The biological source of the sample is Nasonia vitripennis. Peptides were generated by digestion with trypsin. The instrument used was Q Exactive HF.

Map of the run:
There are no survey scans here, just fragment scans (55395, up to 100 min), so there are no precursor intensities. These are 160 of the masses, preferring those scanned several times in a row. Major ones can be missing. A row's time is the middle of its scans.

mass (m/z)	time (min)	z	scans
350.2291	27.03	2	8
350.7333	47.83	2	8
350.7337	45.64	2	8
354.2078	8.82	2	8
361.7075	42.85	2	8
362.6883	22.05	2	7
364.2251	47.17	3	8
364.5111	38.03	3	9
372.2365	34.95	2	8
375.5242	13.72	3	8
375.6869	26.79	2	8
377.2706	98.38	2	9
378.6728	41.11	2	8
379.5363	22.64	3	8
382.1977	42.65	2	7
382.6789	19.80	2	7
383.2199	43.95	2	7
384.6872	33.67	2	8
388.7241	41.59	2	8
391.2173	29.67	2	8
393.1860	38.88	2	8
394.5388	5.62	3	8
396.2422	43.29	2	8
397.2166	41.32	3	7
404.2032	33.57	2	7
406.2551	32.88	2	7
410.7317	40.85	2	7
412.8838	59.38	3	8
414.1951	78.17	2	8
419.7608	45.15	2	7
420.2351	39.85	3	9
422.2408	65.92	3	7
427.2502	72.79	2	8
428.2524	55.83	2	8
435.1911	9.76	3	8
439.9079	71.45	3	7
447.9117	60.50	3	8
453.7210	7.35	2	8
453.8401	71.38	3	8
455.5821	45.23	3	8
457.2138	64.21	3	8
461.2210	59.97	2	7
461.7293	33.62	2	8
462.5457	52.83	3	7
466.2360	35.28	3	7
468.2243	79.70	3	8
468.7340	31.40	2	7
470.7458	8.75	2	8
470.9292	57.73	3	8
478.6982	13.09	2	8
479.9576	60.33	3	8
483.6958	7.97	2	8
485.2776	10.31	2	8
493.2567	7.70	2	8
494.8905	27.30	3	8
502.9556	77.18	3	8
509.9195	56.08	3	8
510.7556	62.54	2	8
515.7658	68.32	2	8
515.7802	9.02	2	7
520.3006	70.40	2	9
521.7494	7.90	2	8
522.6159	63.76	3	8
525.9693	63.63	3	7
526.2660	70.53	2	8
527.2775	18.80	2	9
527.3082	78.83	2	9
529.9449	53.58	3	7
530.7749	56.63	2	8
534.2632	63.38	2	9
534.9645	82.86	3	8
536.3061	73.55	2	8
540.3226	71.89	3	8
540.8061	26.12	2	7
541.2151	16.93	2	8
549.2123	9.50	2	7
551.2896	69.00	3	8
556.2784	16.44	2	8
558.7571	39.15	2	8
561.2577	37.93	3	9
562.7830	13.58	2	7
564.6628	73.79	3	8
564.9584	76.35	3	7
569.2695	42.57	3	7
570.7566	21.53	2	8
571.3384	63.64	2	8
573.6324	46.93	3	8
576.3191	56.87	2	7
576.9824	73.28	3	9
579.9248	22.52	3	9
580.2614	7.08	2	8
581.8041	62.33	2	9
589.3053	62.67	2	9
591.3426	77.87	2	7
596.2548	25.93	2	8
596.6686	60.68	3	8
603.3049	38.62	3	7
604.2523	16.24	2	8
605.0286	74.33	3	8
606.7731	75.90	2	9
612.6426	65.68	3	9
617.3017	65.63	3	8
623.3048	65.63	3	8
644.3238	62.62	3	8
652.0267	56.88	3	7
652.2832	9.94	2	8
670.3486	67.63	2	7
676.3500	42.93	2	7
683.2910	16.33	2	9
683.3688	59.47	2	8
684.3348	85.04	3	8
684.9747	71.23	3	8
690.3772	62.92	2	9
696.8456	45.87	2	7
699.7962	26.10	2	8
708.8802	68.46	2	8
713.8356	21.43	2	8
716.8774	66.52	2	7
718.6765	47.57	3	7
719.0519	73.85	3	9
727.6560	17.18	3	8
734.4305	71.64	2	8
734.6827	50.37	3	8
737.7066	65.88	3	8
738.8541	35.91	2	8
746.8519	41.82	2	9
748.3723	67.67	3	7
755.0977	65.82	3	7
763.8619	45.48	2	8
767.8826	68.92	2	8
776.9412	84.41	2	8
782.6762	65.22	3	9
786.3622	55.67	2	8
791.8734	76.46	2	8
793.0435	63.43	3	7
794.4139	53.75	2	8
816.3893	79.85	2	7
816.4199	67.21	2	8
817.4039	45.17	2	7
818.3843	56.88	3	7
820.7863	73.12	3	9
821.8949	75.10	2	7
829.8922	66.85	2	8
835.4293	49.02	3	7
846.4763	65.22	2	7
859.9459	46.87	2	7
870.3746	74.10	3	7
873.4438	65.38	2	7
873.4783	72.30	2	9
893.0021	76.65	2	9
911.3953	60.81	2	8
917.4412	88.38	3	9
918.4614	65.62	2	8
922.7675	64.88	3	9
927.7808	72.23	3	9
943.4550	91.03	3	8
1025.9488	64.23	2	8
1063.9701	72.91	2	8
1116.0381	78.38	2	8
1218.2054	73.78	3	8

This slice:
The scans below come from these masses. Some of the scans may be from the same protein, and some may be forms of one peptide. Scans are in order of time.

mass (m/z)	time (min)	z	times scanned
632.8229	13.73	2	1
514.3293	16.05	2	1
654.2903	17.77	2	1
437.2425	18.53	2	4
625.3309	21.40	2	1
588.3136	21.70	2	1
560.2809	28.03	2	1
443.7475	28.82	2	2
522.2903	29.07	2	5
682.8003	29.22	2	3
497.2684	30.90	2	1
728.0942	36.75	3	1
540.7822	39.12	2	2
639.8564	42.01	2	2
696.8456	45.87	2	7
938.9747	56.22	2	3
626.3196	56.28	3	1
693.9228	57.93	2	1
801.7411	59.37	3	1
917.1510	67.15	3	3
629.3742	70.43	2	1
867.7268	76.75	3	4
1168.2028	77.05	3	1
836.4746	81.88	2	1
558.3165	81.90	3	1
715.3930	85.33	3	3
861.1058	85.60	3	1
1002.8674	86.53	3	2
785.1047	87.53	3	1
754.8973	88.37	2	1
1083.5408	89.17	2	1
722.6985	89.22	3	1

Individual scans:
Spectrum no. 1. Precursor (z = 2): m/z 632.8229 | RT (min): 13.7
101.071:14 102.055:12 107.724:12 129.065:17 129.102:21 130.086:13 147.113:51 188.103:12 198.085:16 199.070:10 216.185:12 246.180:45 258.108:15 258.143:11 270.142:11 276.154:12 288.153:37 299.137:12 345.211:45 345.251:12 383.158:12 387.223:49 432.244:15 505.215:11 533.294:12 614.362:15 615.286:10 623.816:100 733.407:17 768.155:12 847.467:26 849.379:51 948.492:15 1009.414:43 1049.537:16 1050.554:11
Identified fragments:
m/z 147.113: y1
m/z 345.211: y3
m/z 432.244: y4
m/z 533.294: y5
m/z 733.407: y7
m/z 847.467: y8
m/z 948.492: y9
m/z 1049.537: y10
m/z 129.102: y1-H2O
m/z 130.086: y1-NH3
m/z 198.085: b2-H2O
m/z 199.070: b2-NH3
m/z 299.137: b3-H2O
m/z 101.071: a1
m/z 188.103: a2
m/z 623.816: precursor-H2O 2+
Proposed peptides:
  QSTTNVTTSPTK (0.99)
Source protein: PPM-type phosphatase domain-containing protein (A0A7M7G8C3)

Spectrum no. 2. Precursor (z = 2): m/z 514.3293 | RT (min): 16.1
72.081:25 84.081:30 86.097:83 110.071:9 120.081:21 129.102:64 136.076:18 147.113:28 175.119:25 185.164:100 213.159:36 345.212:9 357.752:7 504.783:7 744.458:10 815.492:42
Identified fragments:
m/z 147.113: y1
m/z 345.212: y3
m/z 744.458: y7
m/z 815.492: y8
m/z 213.159: b2
m/z 129.102: y1-H2O
m/z 185.164: a2
m/z 72.081: imm(V)
m/z 84.081: imm(K-NH3)
m/z 86.097: imm(L/I)
Proposed peptides:
  IVATAVKPTK (0.90)
Source protein: FGGY carbohydrate kinase domain-containing protein (100117745, A0A7M7PZV2)

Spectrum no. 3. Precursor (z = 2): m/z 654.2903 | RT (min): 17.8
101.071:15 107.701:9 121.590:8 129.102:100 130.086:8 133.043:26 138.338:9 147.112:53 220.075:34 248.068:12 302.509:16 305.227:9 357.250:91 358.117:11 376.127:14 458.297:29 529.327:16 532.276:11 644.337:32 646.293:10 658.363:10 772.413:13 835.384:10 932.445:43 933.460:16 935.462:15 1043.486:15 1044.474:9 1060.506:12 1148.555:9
Identified fragments:
m/z 147.112: y1
m/z 357.250: y3
m/z 458.297: y4
m/z 529.327: y5
m/z 772.413: y7
m/z 932.445: y8
m/z 1060.506: y9
m/z 248.068: b2
m/z 376.127: b3
m/z 129.102: y1-H2O
m/z 130.086: y1-NH3
m/z 1043.486: y9-NH3
m/z 358.117: b3-H2O
m/z 133.043: a1
m/z 220.075: a2
m/z 101.071: imm(Q)
Proposed peptides:
  C[Carbamidomethyl]SQC[Carbamidomethyl]NEATPIK (0.99)
Source protein: Phosphatidylinositol-4,5-bisphosphate 4-phosphatase (100120829, A0A7M7LQX8)

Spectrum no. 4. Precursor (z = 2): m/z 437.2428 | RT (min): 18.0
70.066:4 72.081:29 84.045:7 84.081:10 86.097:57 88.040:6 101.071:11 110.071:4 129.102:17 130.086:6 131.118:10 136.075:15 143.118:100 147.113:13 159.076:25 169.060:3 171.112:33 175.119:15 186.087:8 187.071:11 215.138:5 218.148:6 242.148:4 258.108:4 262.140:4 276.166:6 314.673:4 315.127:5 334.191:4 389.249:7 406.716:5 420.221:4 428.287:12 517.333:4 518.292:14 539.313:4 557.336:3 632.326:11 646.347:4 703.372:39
Identified fragments:
m/z 175.119: y1
m/z 276.166: y2
m/z 389.249: y3
m/z 518.292: y4
m/z 646.347: y5
m/z 703.372: y6
m/z 171.112: b2
m/z 314.673: y5-H2O 2+
m/z 143.118: a2
m/z 186.087: internal GQ
m/z 215.138: internal IT
m/z 258.108: internal QE
m/z 315.127: internal GQE
m/z 72.081: imm(V)
m/z 84.045: imm(E-H2O)
m/z 86.097: imm(L/I)
m/z 101.071: imm(Q)
Proposed peptides:
  AVGQEITR (0.99)
Source protein: Protein phosphatase PP2A regulatory subunit A (100117468, A0A7M7T7M8)

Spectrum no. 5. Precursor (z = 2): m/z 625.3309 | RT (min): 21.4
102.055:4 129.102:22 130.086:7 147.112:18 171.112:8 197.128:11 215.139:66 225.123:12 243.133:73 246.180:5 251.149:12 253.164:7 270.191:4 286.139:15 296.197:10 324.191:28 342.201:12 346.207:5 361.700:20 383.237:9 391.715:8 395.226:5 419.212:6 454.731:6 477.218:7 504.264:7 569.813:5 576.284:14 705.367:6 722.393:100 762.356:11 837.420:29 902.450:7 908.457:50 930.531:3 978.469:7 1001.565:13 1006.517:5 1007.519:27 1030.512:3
Identified fragments:
m/z 147.112: y1
m/z 246.180: y2
m/z 383.237: y3
m/z 722.393: y6
m/z 361.700: y6 2+
m/z 837.420: y7
m/z 419.212: y7 2+
m/z 908.457: y8
m/z 454.731: y8 2+
m/z 1007.519: y9
m/z 504.264: y9 2+
m/z 243.133: b2
m/z 342.201: b3
m/z 129.102: y1-H2O
m/z 130.086: y1-NH3
m/z 705.367: y6-NH3
m/z 225.123: b2-H2O
m/z 324.191: b3-H2O
m/z 395.226: b4-H2O
m/z 102.055: a1
m/z 215.139: a2
m/z 171.112: internal VA
m/z 286.139: internal VAD
m/z 477.218: internal PNQH
m/z 576.284: internal PNQHV
Proposed peptides:
  ELVADPNQHVK (0.99)
Source protein: Protein phosphatase PP2A regulatory subunit A (100117468, A0A7M7T7M8)

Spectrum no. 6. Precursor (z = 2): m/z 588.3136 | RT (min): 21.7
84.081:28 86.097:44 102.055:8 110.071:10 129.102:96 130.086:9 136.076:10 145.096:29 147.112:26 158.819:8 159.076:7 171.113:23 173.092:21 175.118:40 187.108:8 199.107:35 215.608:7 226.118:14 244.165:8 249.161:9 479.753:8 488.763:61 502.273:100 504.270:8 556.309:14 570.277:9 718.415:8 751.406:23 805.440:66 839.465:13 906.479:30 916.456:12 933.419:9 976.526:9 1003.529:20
Identified fragments:
m/z 147.112: y1
m/z 504.270: y5
m/z 718.415: y7
m/z 805.440: y8
m/z 906.479: y9
m/z 1003.529: y10
m/z 502.273: y10 2+
m/z 173.092: b2
m/z 129.102: y1-H2O
m/z 130.086: y1-NH3
m/z 145.096: a2
m/z 171.113: internal PT-CO
m/z 199.107: internal PT
m/z 84.081: imm(K-NH3)
m/z 86.097: imm(L/I)
Proposed peptides:
  TAPTSTLNATAK (0.90)
Source protein: PPM-type phosphatase domain-containing protein (A0A7M7G8C3)

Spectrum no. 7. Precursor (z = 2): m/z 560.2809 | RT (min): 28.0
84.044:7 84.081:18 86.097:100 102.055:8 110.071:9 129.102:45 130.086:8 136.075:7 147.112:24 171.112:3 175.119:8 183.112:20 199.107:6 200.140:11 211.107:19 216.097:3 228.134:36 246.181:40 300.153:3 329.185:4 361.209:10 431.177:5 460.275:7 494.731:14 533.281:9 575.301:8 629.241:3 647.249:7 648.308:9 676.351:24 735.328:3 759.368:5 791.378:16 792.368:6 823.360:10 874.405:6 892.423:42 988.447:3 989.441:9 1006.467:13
Identified fragments:
m/z 147.112: y1
m/z 246.181: y2
m/z 361.209: y3
m/z 460.275: y4
m/z 575.301: y5
m/z 676.351: y6
m/z 791.378: y7
m/z 892.423: y8
m/z 1006.467: y9
m/z 228.134: b2
m/z 329.185: b3
m/z 129.102: y1-H2O
m/z 130.086: y1-NH3
m/z 988.447: y9-H2O
m/z 989.441: y9-NH3
m/z 494.731: y9-H2O 2+
m/z 211.107: b2-NH3
m/z 200.140: a2
m/z 216.097: internal NT
m/z 431.177: internal DTDV
m/z 84.081: imm(K-NH3)
m/z 86.097: imm(L/I)
Proposed peptides:
  LNTDTDVDVK (0.99)
Source protein: Protein phosphatase PP2A regulatory subunit A (100117468, A0A7M7T7M8)

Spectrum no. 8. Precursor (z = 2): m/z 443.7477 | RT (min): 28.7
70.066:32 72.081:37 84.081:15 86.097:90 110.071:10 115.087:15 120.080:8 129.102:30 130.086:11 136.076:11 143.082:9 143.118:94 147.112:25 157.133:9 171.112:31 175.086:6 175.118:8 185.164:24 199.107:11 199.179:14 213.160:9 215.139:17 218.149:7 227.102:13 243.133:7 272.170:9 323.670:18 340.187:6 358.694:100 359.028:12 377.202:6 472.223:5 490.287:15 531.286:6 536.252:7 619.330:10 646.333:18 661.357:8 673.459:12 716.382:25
Identified fragments:
m/z 147.112: y1
m/z 377.202: y3
m/z 490.287: y4
m/z 619.330: y5
m/z 716.382: y6
m/z 358.694: y6 2+
m/z 171.112: b2
m/z 129.102: y1-H2O
m/z 130.086: y1-NH3
m/z 143.118: a2
m/z 199.107: internal PE-CO
m/z 215.139: internal LT
m/z 227.102: internal PE
m/z 243.133: internal EL
m/z 340.187: internal PEL
m/z 70.066: imm(P)
m/z 72.081: imm(V)
m/z 84.081: imm(K-NH3)
m/z 86.097: imm(L/I)
Proposed peptides:
  AVPELTEK (0.99)
Source protein: Electron transfer flavoprotein subunit alpha (A0A7M7ISG8)

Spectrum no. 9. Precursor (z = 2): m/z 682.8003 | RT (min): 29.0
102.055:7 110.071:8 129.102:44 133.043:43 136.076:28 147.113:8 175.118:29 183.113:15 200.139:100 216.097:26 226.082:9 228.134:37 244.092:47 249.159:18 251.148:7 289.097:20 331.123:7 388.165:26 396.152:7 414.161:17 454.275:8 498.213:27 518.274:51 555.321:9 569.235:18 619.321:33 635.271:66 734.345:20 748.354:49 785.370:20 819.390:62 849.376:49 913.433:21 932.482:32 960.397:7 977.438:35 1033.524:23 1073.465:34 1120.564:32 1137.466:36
Identified fragments:
m/z 175.118: y1
m/z 518.274: y4
m/z 619.321: y5
m/z 734.345: y6
m/z 849.376: y7
m/z 977.438: y8
m/z 1137.466: y9
m/z 569.235: y9 2+
m/z 228.134: b2
m/z 388.165: b3
m/z 454.275: y4-CH4SO
m/z 555.321: y5-CH4SO
m/z 913.433: y8-CH4SO
m/z 1073.465: y9-CH4SO
m/z 498.213: b4-H2O
m/z 200.139: a2
m/z 289.097: internal C[Carbamidomethyl]Q
m/z 133.043: imm(C(cam))
Proposed peptides:
  NLC[Carbamidomethyl]QDDTPM[Oxidation]VR (0.99)
Source protein: Protein phosphatase PP2A regulatory subunit A (100117468, A0A7M7T7M8)
Probably co-isolated: NESTLAIHC[Carbamidomethyl]YR (2+, m/z 682.33): b2 244.092, b3 331.123, y4 635.271, y5 748.354, y6 819.390, y7 932.482, y8 1033.524

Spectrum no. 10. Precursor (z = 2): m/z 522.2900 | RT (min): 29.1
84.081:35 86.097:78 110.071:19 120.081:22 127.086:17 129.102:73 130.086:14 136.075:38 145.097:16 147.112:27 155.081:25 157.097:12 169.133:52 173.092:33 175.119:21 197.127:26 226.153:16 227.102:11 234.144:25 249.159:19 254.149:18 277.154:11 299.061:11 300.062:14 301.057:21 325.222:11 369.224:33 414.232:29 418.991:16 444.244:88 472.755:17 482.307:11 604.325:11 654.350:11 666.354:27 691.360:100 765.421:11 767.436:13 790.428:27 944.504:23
Identified fragments:
m/z 147.112: y1
m/z 234.144: y2
m/z 604.325: y5
m/z 691.360: y6
m/z 790.428: y7
m/z 444.244: y8 2+
m/z 944.504: y9
m/z 472.755: y9 2+
m/z 157.097: b2
m/z 254.149: b3
m/z 130.086: y1-NH3
m/z 129.102: a2
m/z 226.153: a3
m/z 127.086: internal GP-CO
m/z 155.081: internal GP
m/z 169.133: internal PV-CO
m/z 197.127: internal PV
m/z 84.081: imm(K-NH3)
m/z 86.097: imm(L/I)
Proposed peptides:
  VGPVSEQLSK (0.99)
Source protein: Electron transfer flavoprotein subunit alpha (A0A7M7ISG8)

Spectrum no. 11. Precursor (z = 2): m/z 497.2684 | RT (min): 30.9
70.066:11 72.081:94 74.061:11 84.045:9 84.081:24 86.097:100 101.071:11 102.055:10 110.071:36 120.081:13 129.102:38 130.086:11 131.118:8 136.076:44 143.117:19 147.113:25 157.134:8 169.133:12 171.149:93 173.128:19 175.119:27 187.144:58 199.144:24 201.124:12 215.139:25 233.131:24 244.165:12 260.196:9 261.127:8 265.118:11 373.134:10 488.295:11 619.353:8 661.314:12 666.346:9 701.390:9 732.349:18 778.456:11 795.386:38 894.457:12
Identified fragments:
m/z 147.113: y1
m/z 260.196: y2
m/z 666.346: y5
m/z 795.386: y6
m/z 894.457: y7
m/z 199.144: b2
m/z 129.102: y1-H2O
m/z 130.086: y1-NH3
m/z 171.149: a2
m/z 373.134: internal ENE
m/z 72.081: imm(V)
m/z 84.045: imm(E-H2O)
m/z 84.081: imm(K-NH3)
m/z 86.097: imm(L/I)
m/z 102.055: imm(E)
m/z 136.076: imm(Y)
Proposed peptides:
  VVENEYLK (0.99)
Source protein: Protein phosphatase PP2A regulatory subunit A (100117468, A0A7M7T7M8)

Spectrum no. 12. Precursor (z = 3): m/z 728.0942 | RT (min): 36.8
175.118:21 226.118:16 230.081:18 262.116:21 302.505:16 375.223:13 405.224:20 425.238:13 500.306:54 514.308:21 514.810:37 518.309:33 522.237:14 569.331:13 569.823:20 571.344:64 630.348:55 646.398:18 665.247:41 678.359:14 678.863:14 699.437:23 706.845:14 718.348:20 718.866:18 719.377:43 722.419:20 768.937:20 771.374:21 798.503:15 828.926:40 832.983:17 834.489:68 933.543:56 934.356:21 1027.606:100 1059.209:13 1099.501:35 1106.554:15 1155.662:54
Identified fragments:
m/z 375.223: y3
m/z 571.344: y5
m/z 699.437: y6
m/z 798.503: y7
m/z 768.937: y14 2+
m/z 832.983: y15 2+
m/z 405.224: b4
m/z 518.309: b5
m/z 646.398: b6
m/z 1027.606: b10
m/z 514.308: b10 2+
m/z 1155.662: b11
m/z 500.306: b5-H2O
m/z 569.331: b11-H2O 2+
m/z 569.823: b11-NH3 2+
m/z 722.419: precursor-NH3 3+
m/z 425.238: internal PVLD
Proposed peptides:
  IGPHLKPNAVQTQVKPVLDK (0.90)
Source protein: Protein phosphatase PP2A regulatory subunit A (100117468, A0A7M7T7M8)

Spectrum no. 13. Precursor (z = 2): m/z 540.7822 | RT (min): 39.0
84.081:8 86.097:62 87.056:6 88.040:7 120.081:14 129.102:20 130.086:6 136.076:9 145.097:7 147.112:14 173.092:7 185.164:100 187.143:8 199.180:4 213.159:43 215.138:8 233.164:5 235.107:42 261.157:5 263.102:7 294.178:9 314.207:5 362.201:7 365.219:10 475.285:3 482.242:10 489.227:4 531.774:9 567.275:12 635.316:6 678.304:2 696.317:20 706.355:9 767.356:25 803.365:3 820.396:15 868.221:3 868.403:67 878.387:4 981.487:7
Identified fragments:
m/z 147.112: y1
m/z 294.178: y2
m/z 365.219: y3
m/z 567.275: y5
m/z 696.317: y6
m/z 767.356: y7
m/z 868.403: y8
m/z 981.487: y9
m/z 213.159: b2
m/z 314.207: b3
m/z 129.102: y1-H2O
m/z 130.086: y1-NH3
m/z 678.304: y6-H2O
m/z 482.242: y9-H2O 2+
m/z 185.164: a2
m/z 531.774: precursor-H2O 2+
m/z 145.097: internal TA-CO
m/z 173.092: internal TA
m/z 187.143: internal LT-CO
m/z 215.138: internal LT
m/z 84.081: imm(K-NH3)
m/z 86.097: imm(L/I)
m/z 88.040: imm(D)
m/z 120.081: imm(F)
Proposed peptides:
  VLTAESDAFK (0.99)
Source protein: Electron transfer flavoprotein subunit alpha (A0A7M7ISG8)
Probably co-isolated: DFNAC[Carbamidomethyl]LTNK (2+, m/z 541.75): y2 261.157, b2 263.102, y3 362.201, y4 475.285, y5 635.316, y6 706.355, y7 820.396

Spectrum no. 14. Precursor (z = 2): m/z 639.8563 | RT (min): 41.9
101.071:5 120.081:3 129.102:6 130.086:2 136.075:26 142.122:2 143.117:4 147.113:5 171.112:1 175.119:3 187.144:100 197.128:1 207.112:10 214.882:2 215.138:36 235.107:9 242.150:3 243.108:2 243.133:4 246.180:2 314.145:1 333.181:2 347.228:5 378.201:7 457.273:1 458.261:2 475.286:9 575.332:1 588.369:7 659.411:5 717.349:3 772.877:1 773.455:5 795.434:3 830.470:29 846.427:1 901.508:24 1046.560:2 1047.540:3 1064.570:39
Identified fragments:
m/z 147.113: y1
m/z 246.180: y2
m/z 347.228: y3
m/z 475.286: y4
m/z 588.369: y5
m/z 659.411: y6
m/z 773.455: y7
m/z 830.470: y8
m/z 901.508: y9
m/z 1064.570: y10
m/z 215.138: b2
m/z 378.201: b3
m/z 129.102: y1-H2O
m/z 130.086: y1-NH3
m/z 457.273: y4-H2O
m/z 458.261: y4-NH3
m/z 1046.560: y10-H2O
m/z 1047.540: y10-NH3
m/z 197.128: b2-H2O
m/z 187.144: a2
m/z 207.112: internal YA-CO
m/z 235.107: internal YA
m/z 242.150: internal IQ
m/z 243.108: internal AGN
m/z 314.145: internal AGNA
m/z 101.071: imm(Q)
m/z 136.075: imm(Y)
Proposed peptides:
  TIYAGNAIQTVK (0.99)
Source protein: Electron transfer flavoprotein subunit alpha (A0A7M7ISG8)

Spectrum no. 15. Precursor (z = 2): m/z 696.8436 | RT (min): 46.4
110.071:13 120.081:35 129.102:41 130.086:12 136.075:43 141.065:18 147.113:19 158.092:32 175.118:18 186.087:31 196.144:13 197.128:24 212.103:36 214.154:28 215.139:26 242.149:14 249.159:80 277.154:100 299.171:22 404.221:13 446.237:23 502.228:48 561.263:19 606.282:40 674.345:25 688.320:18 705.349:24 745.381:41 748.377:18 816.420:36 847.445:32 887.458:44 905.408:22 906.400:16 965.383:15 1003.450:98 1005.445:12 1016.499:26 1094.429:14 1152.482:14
Identified fragments:
m/z 147.113: y1
m/z 446.237: y5
m/z 561.263: y6
m/z 674.345: y7
m/z 745.381: y8
m/z 816.420: y9
m/z 887.458: y10
m/z 1016.499: y11
m/z 129.102: y1-H2O
m/z 130.086: y1-NH3
m/z 141.065: b2-H2O
m/z 212.103: b3-H2O
m/z 120.081: imm(F)
Proposed peptides:
  GTAFEAAALDGGNAK (0.99)
Source protein: Electron transfer flavoprotein subunit alpha (A0A7M7ISG8)

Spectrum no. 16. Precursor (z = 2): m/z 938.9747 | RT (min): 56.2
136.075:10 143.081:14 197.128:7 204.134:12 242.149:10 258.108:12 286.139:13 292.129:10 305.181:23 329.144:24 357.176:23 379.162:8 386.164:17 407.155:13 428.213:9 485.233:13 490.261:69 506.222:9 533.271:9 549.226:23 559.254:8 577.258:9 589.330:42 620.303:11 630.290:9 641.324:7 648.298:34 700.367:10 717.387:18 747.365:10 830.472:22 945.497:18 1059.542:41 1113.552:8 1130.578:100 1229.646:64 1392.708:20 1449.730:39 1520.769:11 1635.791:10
Identified fragments:
m/z 204.134: y2
m/z 305.181: y3
m/z 490.261: y5
m/z 589.330: y6
m/z 717.387: y7
m/z 830.472: y8
m/z 945.497: y9
m/z 1059.542: y10
m/z 1130.578: y11
m/z 1229.646: y12
m/z 1392.708: y13
m/z 1449.730: y14
m/z 1520.769: y15
m/z 1635.791: y16
m/z 143.081: b2
m/z 242.149: b3
m/z 357.176: b4
m/z 428.213: b5
m/z 485.233: b6
m/z 648.298: b7
m/z 747.365: b8
m/z 700.367: y7-NH3
m/z 1113.552: y11-NH3
m/z 630.290: b7-H2O
m/z 620.303: a7
m/z 286.139: internal AVD
m/z 292.129: internal AGY
m/z 407.155: internal DAGY
m/z 136.075: imm(Y)
Proposed peptides:
  AAVDAGYVANDLQVGQTGK (0.99)
Source protein: Electron transfer flavoprotein subunit alpha (A0A7M7ISG8)

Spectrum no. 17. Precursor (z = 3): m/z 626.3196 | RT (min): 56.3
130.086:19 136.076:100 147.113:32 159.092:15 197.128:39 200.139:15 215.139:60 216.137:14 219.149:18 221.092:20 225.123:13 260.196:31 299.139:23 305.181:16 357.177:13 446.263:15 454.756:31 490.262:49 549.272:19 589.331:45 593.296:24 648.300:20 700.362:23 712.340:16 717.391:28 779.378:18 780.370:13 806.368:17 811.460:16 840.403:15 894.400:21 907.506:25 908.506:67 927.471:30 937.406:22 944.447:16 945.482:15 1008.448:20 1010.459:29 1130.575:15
Same neutral mass as scan 16, at another charge and at about the same time. The peaks in common include scan 16's b4, b7, y3, y5, y6, y7 and y11.
Identified fragments:
m/z 147.113: y1
m/z 305.181: y3
m/z 490.262: y5
m/z 589.331: y6
m/z 717.391: y7
m/z 1130.575: y11
m/z 357.177: b4
m/z 648.300: b7
m/z 130.086: y1-NH3
m/z 700.362: y7-NH3
m/z 136.076: imm(Y)
Proposed peptides:
  AAVDAGYVANDLQVGQTGK (0.99)
Source protein: Electron transfer flavoprotein subunit alpha (A0A7M7ISG8)

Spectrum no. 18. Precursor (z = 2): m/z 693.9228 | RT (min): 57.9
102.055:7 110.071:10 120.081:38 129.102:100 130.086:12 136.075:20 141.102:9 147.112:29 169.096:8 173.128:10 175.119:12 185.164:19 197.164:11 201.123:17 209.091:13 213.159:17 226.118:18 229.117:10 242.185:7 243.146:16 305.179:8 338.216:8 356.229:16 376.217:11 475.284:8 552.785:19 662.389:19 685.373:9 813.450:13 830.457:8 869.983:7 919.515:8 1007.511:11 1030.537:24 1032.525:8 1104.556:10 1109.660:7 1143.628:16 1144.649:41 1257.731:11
Identified fragments:
m/z 147.112: y1
m/z 305.179: y3
m/z 376.217: y4
m/z 475.284: y5
m/z 1144.649: y12
m/z 1257.731: y13
m/z 242.185: b2
m/z 356.229: b4
m/z 129.102: y1-H2O
m/z 130.086: y1-NH3
m/z 338.216: b4-H2O
Proposed peptides:
  KLGGDITILVAGTK at M+1 (0.99)
Source protein: Electron transfer flavoprotein subunit alpha (A0A7M7ISG8)

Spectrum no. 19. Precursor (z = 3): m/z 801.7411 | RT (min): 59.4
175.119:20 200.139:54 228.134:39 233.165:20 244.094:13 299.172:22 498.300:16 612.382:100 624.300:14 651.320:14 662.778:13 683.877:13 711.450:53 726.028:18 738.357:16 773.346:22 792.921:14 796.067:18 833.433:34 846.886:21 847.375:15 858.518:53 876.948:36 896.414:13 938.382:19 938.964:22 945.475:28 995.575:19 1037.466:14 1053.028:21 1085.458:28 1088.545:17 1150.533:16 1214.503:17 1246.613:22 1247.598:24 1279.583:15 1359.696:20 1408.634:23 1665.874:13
Identified fragments:
m/z 175.119: y1
m/z 612.382: y5
m/z 711.450: y6
m/z 858.518: y7
m/z 995.575: y8
m/z 498.300: y8 2+
m/z 683.877: y11 2+
m/z 1665.874: y14
m/z 833.433: y14 2+
m/z 876.948: y15 2+
m/z 945.475: y16 2+
m/z 1053.028: y18 2+
m/z 1088.545: y19 2+
m/z 726.028: y19 3+
m/z 228.134: b2
m/z 299.172: b3
m/z 651.320: b6
m/z 738.357: b7
m/z 1037.466: b10
m/z 1150.533: b11
m/z 1279.583: b12
m/z 1408.634: b13
m/z 773.346: b14 2+
m/z 846.886: b15 2+
m/z 896.414: b16 2+
m/z 200.139: a2
m/z 796.067: precursor-NH3 3+
Proposed peptides:
  NIASQHSPSDLEEHFVPLVQR (0.99)
Source protein: Protein phosphatase PP2A regulatory subunit A (100117468, A0A7M7T7M8)

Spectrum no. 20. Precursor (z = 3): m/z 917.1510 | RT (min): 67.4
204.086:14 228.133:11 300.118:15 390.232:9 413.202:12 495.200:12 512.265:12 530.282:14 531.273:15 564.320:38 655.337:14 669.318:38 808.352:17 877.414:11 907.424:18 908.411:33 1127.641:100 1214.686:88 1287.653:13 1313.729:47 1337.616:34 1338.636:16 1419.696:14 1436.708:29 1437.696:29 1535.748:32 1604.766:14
Identified fragments:
m/z 390.232: y4
m/z 1127.641: y11
m/z 564.320: y11 2+
m/z 1214.686: y12
m/z 1313.729: y13
m/z 530.282: b5
m/z 1337.616: b12
m/z 669.318: b12 2+
m/z 1436.708: b13
m/z 1535.748: b14
m/z 300.118: b3-H2O
m/z 413.202: b4-H2O
m/z 512.265: b5-H2O
m/z 1419.696: b13-NH3
m/z 1604.766: b15-H2O
Proposed peptides:
  ESTLVIAEHNNEVVSPITQNALTAAK (0.60)
Source protein: Electron transfer flavoprotein subunit alpha (A0A7M7ISG8), if the peptide is right

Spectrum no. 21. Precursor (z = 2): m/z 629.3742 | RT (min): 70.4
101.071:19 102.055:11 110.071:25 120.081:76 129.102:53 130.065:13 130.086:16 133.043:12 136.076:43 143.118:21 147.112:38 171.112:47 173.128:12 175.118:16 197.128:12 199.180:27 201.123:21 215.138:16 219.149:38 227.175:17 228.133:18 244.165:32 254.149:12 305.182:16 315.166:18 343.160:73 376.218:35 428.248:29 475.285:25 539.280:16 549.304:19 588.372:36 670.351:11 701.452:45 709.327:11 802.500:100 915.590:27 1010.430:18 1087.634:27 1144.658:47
Identified fragments:
m/z 147.112: y1
m/z 305.182: y3
m/z 376.218: y4
m/z 475.285: y5
m/z 588.372: y6
m/z 701.452: y7
m/z 802.500: y8
m/z 915.590: y9
m/z 1087.634: y11
m/z 1144.658: y12
m/z 171.112: b2
m/z 228.133: b3
m/z 343.160: b4
m/z 129.102: y1-H2O
m/z 130.086: y1-NH3
m/z 539.280: b6-H2O
m/z 143.118: a2
m/z 315.166: a4
m/z 197.128: internal IT-H2O
m/z 199.180: internal IL-CO
m/z 215.138: internal IT
m/z 227.175: internal IL
Proposed peptides:
  LGGDITILVAGTK (0.99)
Source protein: Electron transfer flavoprotein subunit alpha (A0A7M7ISG8)

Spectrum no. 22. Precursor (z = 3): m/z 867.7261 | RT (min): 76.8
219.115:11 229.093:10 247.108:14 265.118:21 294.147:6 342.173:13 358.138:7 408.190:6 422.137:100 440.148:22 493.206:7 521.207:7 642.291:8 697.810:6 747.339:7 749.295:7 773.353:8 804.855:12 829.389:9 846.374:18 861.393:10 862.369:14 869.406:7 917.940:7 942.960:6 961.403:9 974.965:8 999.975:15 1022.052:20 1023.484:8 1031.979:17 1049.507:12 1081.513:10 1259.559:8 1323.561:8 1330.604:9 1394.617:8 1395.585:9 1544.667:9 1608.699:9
Identified fragments: none made
Proposed peptides: unassigned

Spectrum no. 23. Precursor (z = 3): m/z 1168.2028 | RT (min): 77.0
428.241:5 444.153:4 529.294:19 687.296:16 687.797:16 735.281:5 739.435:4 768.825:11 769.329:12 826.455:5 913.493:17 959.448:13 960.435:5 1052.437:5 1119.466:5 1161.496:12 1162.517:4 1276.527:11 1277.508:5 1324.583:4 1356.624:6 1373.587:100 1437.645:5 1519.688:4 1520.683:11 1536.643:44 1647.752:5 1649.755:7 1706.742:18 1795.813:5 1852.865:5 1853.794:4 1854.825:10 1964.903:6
Identified fragments: none made
Proposed peptides: unassigned

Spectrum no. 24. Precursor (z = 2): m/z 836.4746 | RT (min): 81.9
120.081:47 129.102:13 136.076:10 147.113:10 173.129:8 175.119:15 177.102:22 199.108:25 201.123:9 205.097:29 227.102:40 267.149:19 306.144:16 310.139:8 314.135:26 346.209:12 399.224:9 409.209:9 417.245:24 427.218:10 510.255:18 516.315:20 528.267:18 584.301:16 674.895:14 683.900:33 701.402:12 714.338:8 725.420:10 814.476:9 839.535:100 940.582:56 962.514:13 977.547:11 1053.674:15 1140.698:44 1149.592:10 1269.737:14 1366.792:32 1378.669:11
Identified fragments:
m/z 147.113: y1
m/z 346.209: y3
m/z 417.245: y4
m/z 516.315: y5
m/z 839.535: y8
m/z 940.582: y9
m/z 1053.674: y10
m/z 1140.698: y11
m/z 1269.737: y12
m/z 1366.792: y13
m/z 683.900: y13 2+
m/z 205.097: b2
m/z 306.144: b3
m/z 129.102: y1-H2O
m/z 674.895: y13-H2O 2+
m/z 725.420: y14-H2O 2+
m/z 177.102: a2
m/z 173.129: internal SL-CO
m/z 199.108: internal TP
m/z 201.123: internal SL
m/z 227.102: internal PE
m/z 314.135: internal PES
m/z 399.224: internal SLTP
m/z 427.218: internal PESL
m/z 528.267: internal PESLT
m/z 120.081: imm(F)
Proposed peptides:
  GFTPESLTPLIVAAQK (0.90)
Source protein: Electron transfer flavoprotein subunit alpha (A0A7M7ISG8)

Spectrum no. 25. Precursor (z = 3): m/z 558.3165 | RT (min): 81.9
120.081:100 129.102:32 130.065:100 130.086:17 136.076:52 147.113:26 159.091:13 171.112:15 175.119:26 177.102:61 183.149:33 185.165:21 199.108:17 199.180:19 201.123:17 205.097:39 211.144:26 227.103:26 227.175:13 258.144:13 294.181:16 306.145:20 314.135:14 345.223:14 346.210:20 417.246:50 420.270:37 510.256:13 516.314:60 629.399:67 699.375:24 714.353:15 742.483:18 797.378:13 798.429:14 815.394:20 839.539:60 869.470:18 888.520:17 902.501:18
Identified fragments:
m/z 147.113: y1
m/z 346.210: y3
m/z 417.246: y4
m/z 516.314: y5
m/z 629.399: y6
m/z 742.483: y7
m/z 839.539: y8
m/z 420.270: y8 2+
m/z 205.097: b2
m/z 306.145: b3
m/z 129.102: y1-H2O
m/z 130.086: y1-NH3
m/z 258.144: y2-NH3
m/z 714.353: b7-H2O
m/z 815.394: b8-H2O
m/z 177.102: a2
m/z 171.112: internal VA
m/z 183.149: internal PL-CO
m/z 199.108: internal TP
m/z 199.180: internal LI-CO
m/z 201.123: internal SL
m/z 211.144: internal PL
m/z 227.103: internal PE
m/z 227.175: internal LI
m/z 314.135: internal PES
m/z 120.081: imm(F)
Proposed peptides:
  GFTPESLTPLIVAAQK at M+1 (0.99)
Source protein: Electron transfer flavoprotein subunit alpha (A0A7M7ISG8)

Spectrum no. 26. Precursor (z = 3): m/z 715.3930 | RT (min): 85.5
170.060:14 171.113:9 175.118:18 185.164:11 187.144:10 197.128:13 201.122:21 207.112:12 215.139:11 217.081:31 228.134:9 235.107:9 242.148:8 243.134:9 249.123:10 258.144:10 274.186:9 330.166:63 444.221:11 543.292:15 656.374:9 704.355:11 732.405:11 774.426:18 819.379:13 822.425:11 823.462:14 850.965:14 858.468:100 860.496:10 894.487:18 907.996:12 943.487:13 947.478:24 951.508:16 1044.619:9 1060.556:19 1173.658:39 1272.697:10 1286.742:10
Identified fragments:
m/z 175.118: y1
m/z 274.186: y2
m/z 704.355: y6
m/z 819.379: y7
m/z 947.478: y8
m/z 1060.556: y9
m/z 1173.658: y10
m/z 1272.697: y11
m/z 774.426: y13 2+
m/z 858.468: y15 2+
m/z 907.996: y16 2+
m/z 217.081: b2
m/z 330.166: b3
m/z 197.128: internal VP
m/z 228.134: internal QV
m/z 444.221: internal PAFQ
m/z 543.292: internal PAFQV
m/z 656.374: internal PAFQVL
Proposed peptides:
  TDLVPAFQVLLKDTEAEVR (0.99)
Source protein: Protein phosphatase PP2A regulatory subunit A (100117468, A0A7M7T7M8)

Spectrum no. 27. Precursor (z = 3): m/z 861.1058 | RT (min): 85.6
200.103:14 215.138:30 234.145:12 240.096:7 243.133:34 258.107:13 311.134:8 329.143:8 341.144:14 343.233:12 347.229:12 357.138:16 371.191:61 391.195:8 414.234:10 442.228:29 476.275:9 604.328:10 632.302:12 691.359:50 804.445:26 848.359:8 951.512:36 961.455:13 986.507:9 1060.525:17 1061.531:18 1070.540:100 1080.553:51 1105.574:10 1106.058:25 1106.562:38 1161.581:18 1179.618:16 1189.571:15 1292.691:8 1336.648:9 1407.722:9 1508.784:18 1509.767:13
Identified fragments:
m/z 234.145: y2
m/z 347.229: y3
m/z 476.275: y4
m/z 604.328: y5
m/z 691.359: y6
m/z 804.445: y7
m/z 951.512: y8
m/z 1080.553: y9
m/z 1179.618: y10
m/z 1407.722: y12
m/z 1508.784: y13
m/z 1070.540: y19 2+
m/z 1106.058: y20 2+
m/z 243.133: b2
m/z 371.191: b3
m/z 442.228: b4
m/z 1061.531: y19-H2O 2+
m/z 1161.581: y21-NH3 2+
m/z 215.138: a2
m/z 414.234: a4
m/z 200.103: internal QA
m/z 240.096: internal EQ-H2O
m/z 258.107: internal EQ
m/z 311.134: internal EQA-H2O
m/z 329.143: internal EQA
m/z 341.144: internal PAGD
m/z 632.302: internal PAGDYK
m/z 1106.562: y20 2+ isotope
Proposed peptides:
  IEQAPAGDYKTDLVEFISQELSK (0.99)
Source protein: Electron transfer flavoprotein subunit alpha (A0A7M7ISG8)

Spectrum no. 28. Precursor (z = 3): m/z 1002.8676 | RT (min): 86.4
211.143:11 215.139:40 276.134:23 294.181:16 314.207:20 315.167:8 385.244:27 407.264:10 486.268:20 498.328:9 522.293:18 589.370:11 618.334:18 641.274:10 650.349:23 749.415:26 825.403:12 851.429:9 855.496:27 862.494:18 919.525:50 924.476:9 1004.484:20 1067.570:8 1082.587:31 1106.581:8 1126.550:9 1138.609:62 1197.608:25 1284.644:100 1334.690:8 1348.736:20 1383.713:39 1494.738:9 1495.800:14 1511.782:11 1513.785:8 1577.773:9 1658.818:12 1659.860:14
Identified fragments:
m/z 294.181: y2
m/z 407.264: y3
m/z 522.293: y4
m/z 650.349: y5
m/z 749.415: y6
m/z 862.494: y7
m/z 919.525: y8
m/z 1082.587: y9
m/z 1197.608: y10
m/z 1284.644: y11
m/z 1383.713: y12
m/z 1511.782: y13
m/z 215.139: b2
m/z 314.207: b3
m/z 385.244: b4
m/z 498.328: b5
m/z 855.496: b8
m/z 1067.570: b10
m/z 1138.609: b11
m/z 618.334: b12 2+
m/z 1348.736: b13
m/z 1495.800: b14
m/z 1494.738: y13-NH3
m/z 211.143: internal PI
m/z 276.134: internal FQ
m/z 486.268: internal PIFQ
Proposed peptides:
  TIVAINKDPDAPIFQVSDYGLVQDLFK (0.99)
Source protein: Electron transfer flavoprotein subunit alpha (A0A7M7ISG8)
Probably co-isolated: VNTLNEEVM[Oxidation]QEISTILR (2+, m/z 1003.02): b3 315.167, y5 589.370, y9 1106.581, y11 1334.690, y13 1577.773

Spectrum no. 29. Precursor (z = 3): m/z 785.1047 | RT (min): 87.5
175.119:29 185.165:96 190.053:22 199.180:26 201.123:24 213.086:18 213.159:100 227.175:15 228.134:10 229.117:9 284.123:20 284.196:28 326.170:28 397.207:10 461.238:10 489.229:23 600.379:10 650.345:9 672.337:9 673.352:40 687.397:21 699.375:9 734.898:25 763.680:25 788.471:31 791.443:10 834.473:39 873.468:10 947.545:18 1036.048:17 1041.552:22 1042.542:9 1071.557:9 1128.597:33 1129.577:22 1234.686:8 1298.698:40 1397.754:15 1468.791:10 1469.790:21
Identified fragments:
m/z 672.337: y6
m/z 1041.552: y10
m/z 1128.597: y11
m/z 1298.698: y13
m/z 1397.754: y14
m/z 699.375: y14 2+
m/z 1468.791: y15
m/z 734.898: y15 2+
m/z 791.443: y16 2+
m/z 213.159: b2
m/z 284.196: b3
m/z 1234.686: y13-CH4SO
m/z 185.165: a2
m/z 201.123: internal IS
m/z 213.086: internal PD
m/z 228.134: internal AVG
m/z 229.117: internal DL
m/z 284.123: internal APD
m/z 326.170: internal PDL
m/z 397.207: internal APDL
m/z 673.352: internal PDLYIA
Proposed peptides:
  IVAPDLYIAVGISGAIQHLAGM[Oxidation]K (0.90)
Source protein: Electron transfer flavoprotein subunit alpha (A0A7M7ISG8)

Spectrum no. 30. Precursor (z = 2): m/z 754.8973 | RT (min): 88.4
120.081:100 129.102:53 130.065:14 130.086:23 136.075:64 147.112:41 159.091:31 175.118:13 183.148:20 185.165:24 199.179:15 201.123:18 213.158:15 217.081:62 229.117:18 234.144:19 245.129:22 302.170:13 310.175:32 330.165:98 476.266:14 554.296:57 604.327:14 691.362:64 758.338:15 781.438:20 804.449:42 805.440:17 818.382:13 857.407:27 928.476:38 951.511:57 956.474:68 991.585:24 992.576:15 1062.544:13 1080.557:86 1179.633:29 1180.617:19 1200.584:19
Compared with scan 27, the neutral mass is about 1072.52 Da lighter. The peaks in common include that scan's y2, y4, y5, y6, y7, y8, y9 and y10.
Identified fragments:
m/z 147.112: y1
m/z 234.144: y2
m/z 476.266: y4
m/z 604.327: y5
m/z 691.362: y6
m/z 804.449: y7
m/z 951.511: y8
m/z 1080.557: y9
m/z 1179.633: y10
m/z 217.081: b2
m/z 330.165: b3
m/z 129.102: y1-H2O
m/z 130.086: y1-NH3
m/z 1062.544: y9-H2O
m/z 302.170: a3
m/z 185.165: internal LV-CO
m/z 201.123: internal IS
m/z 213.158: internal LV
m/z 229.117: internal DL
m/z 120.081: imm(F)
Proposed peptides:
  TDLVEFISQELSK (0.99)
Source protein: Electron transfer flavoprotein subunit alpha (A0A7M7ISG8)

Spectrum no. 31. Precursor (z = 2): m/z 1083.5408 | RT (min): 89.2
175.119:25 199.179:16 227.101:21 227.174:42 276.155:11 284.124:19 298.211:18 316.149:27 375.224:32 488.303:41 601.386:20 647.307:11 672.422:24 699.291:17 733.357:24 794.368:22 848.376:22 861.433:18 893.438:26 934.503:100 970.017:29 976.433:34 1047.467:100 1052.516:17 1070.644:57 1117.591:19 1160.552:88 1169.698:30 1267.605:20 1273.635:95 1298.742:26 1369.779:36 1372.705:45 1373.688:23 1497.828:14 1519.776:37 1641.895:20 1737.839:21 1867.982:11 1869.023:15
Identified fragments:
m/z 175.119: y1
m/z 848.376: y7
m/z 976.433: y8
m/z 1047.467: y9
m/z 1160.552: y10
m/z 1273.635: y11
m/z 1372.705: y12
m/z 1519.776: y13
m/z 1737.839: y15
m/z 316.149: b3
m/z 647.307: b6
m/z 794.368: b7
m/z 893.438: b8
m/z 199.179: internal LI-CO
m/z 227.174: internal LI
m/z 298.211: internal LIA
Proposed peptides:
  SDLIAM[Oxidation]FVILAQDEQDSVR (0.99)
Source protein: Protein phosphatase PP2A regulatory subunit A (100117468, A0A7M7T7M8)

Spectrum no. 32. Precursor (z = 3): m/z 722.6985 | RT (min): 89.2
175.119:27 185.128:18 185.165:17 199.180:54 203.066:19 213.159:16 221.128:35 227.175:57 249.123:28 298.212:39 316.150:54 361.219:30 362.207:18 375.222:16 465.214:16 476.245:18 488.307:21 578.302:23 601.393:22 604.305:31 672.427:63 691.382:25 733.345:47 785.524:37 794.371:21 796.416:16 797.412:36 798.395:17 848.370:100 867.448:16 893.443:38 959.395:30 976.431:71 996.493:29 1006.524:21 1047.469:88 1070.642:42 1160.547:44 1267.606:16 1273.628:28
Same neutral mass as scan 31, in a different charge state and at about the same time. Shared peaks include that scan's b7, b8, y1, y7, y8, y9, y10 and y11.
Identified fragments:
m/z 175.119: y1
m/z 361.219: y3
m/z 476.245: y4
m/z 604.305: y5
m/z 733.345: y6
m/z 848.370: y7
m/z 976.431: y8
m/z 1047.469: y9
m/z 1160.547: y10
m/z 1273.628: y11
m/z 203.066: b2
m/z 316.150: b3
m/z 794.371: b7
m/z 893.443: b8
m/z 1006.524: b9
m/z 959.395: y8-NH3
m/z 185.128: internal IA
m/z 185.165: internal VI-CO
m/z 199.180: internal LI-CO
m/z 213.159: internal VI
m/z 227.175: internal LI
m/z 298.212: internal LIA
m/z 465.214: internal AM[Oxidation]FV
Proposed peptides:
  SDLIAM[Oxidation]FVILAQDEQDSVR (0.99)
Source protein: Protein phosphatase PP2A regulatory subunit A (100117468, A0A7M7T7M8)

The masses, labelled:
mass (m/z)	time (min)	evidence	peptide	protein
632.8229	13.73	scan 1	QSTTNVTTSPTK	PPM-type phosphatase domain-containing protein (A0A7M7G8C3)
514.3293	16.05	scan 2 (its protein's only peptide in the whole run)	IVATAVKPTK	FGGY carbohydrate kinase domain-containing protein (A0A7M7PZV2) (rests on one peptide)
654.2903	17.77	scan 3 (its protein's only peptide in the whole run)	C[Carbamidomethyl]SQC[Carbamidomethyl]NEATPIK	Phosphatidylinositol-4,5-bisphosphate 4-phosphatase (A0A7M7LQX8) (rests on one peptide)
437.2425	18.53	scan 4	AVGQEITR	Protein phosphatase PP2A regulatory subunit A (A0A7M7T7M8)
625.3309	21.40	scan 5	ELVADPNQHVK	Protein phosphatase PP2A regulatory subunit A (A0A7M7T7M8)
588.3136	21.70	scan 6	TAPTSTLNATAK	PPM-type phosphatase domain-containing protein (A0A7M7G8C3)
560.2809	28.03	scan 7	LNTDTDVDVK	Protein phosphatase PP2A regulatory subunit A (A0A7M7T7M8)
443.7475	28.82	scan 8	AVPELTEK	Electron transfer flavoprotein subunit alpha (A0A7M7ISG8)
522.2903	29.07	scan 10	VGPVSEQLSK	Electron transfer flavoprotein subunit alpha (A0A7M7ISG8)
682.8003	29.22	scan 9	NLC[Carbamidomethyl]QDDTPM[Oxidation]VR	Protein phosphatase PP2A regulatory subunit A (A0A7M7T7M8)
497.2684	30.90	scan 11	VVENEYLK	Protein phosphatase PP2A regulatory subunit A (A0A7M7T7M8)
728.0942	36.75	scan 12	IGPHLKPNAVQTQVKPVLDK	Protein phosphatase PP2A regulatory subunit A (A0A7M7T7M8)
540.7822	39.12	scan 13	VLTAESDAFK	Electron transfer flavoprotein subunit alpha (A0A7M7ISG8)
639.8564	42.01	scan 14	TIYAGNAIQTVK	Electron transfer flavoprotein subunit alpha (A0A7M7ISG8)
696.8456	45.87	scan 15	GTAFEAAALDGGNAK	Electron transfer flavoprotein subunit alpha (A0A7M7ISG8)
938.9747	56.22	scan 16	AAVDAGYVANDLQVGQTGK	Electron transfer flavoprotein subunit alpha (A0A7M7ISG8)
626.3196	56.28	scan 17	AAVDAGYVANDLQVGQTGK	Electron transfer flavoprotein subunit alpha (A0A7M7ISG8)
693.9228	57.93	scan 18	KLGGDITILVAGTK at M+1	Electron transfer flavoprotein subunit alpha (A0A7M7ISG8)
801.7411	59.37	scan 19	NIASQHSPSDLEEHFVPLVQR	Protein phosphatase PP2A regulatory subunit A (A0A7M7T7M8)
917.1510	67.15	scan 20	ESTLVIAEHNNEVVSPITQNALTAAK (uncertain)	Electron transfer flavoprotein subunit alpha (A0A7M7ISG8), if the peptide is right
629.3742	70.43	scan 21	LGGDITILVAGTK	Electron transfer flavoprotein subunit alpha (A0A7M7ISG8)
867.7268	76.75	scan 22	unknown	-
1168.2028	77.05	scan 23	unknown	-
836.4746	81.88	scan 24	GFTPESLTPLIVAAQK	Electron transfer flavoprotein subunit alpha (A0A7M7ISG8)
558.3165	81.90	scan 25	GFTPESLTPLIVAAQK at M+1	Electron transfer flavoprotein subunit alpha (A0A7M7ISG8)
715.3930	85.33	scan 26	TDLVPAFQVLLKDTEAEVR	Protein phosphatase PP2A regulatory subunit A (A0A7M7T7M8)
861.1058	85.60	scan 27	IEQAPAGDYKTDLVEFISQELSK	Electron transfer flavoprotein subunit alpha (A0A7M7ISG8)
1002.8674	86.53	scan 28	TIVAINKDPDAPIFQVSDYGLVQDLFK	Electron transfer flavoprotein subunit alpha (A0A7M7ISG8)
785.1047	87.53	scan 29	IVAPDLYIAVGISGAIQHLAGM[Oxidation]K	Electron transfer flavoprotein subunit alpha (A0A7M7ISG8)
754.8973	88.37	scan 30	TDLVEFISQELSK	Electron transfer flavoprotein subunit alpha (A0A7M7ISG8)
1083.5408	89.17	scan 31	SDLIAM[Oxidation]FVILAQDEQDSVR	Protein phosphatase PP2A regulatory subunit A (A0A7M7T7M8)
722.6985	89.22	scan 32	SDLIAM[Oxidation]FVILAQDEQDSVR	Protein phosphatase PP2A regulatory subunit A (A0A7M7T7M8)

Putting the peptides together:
- Scans 1 and 6: 2 peptides of PPM-type phosphatase domain-containing protein (A0A7M7G8C3). These scans cover residues 1727-1738 and 1801-1812 of its 1906 residues.
- Scans 4, 5, 7, 9, 11, 12, 19, 26, 31 and 32: 9 peptides of Protein phosphatase PP2A regulatory subunit A (100117468, A0A7M7T7M8). These scans cover residues 116-136, 174-184, 197-223, 275-301, 334-344 and 549-578 of its 590 residues.
- Scans 8, 10, 13, 14, 15, 16, 17, 18, 21, 24, 25, 27, 28, 29 and 30: 13 peptides of Electron transfer flavoprotein subunit alpha (A0A7M7ISG8). These scans cover residues 49-72, 79-104, 150-161, 173-210, 254-295 and 299-333 of its 334 residues. Scan 20 may belong here too.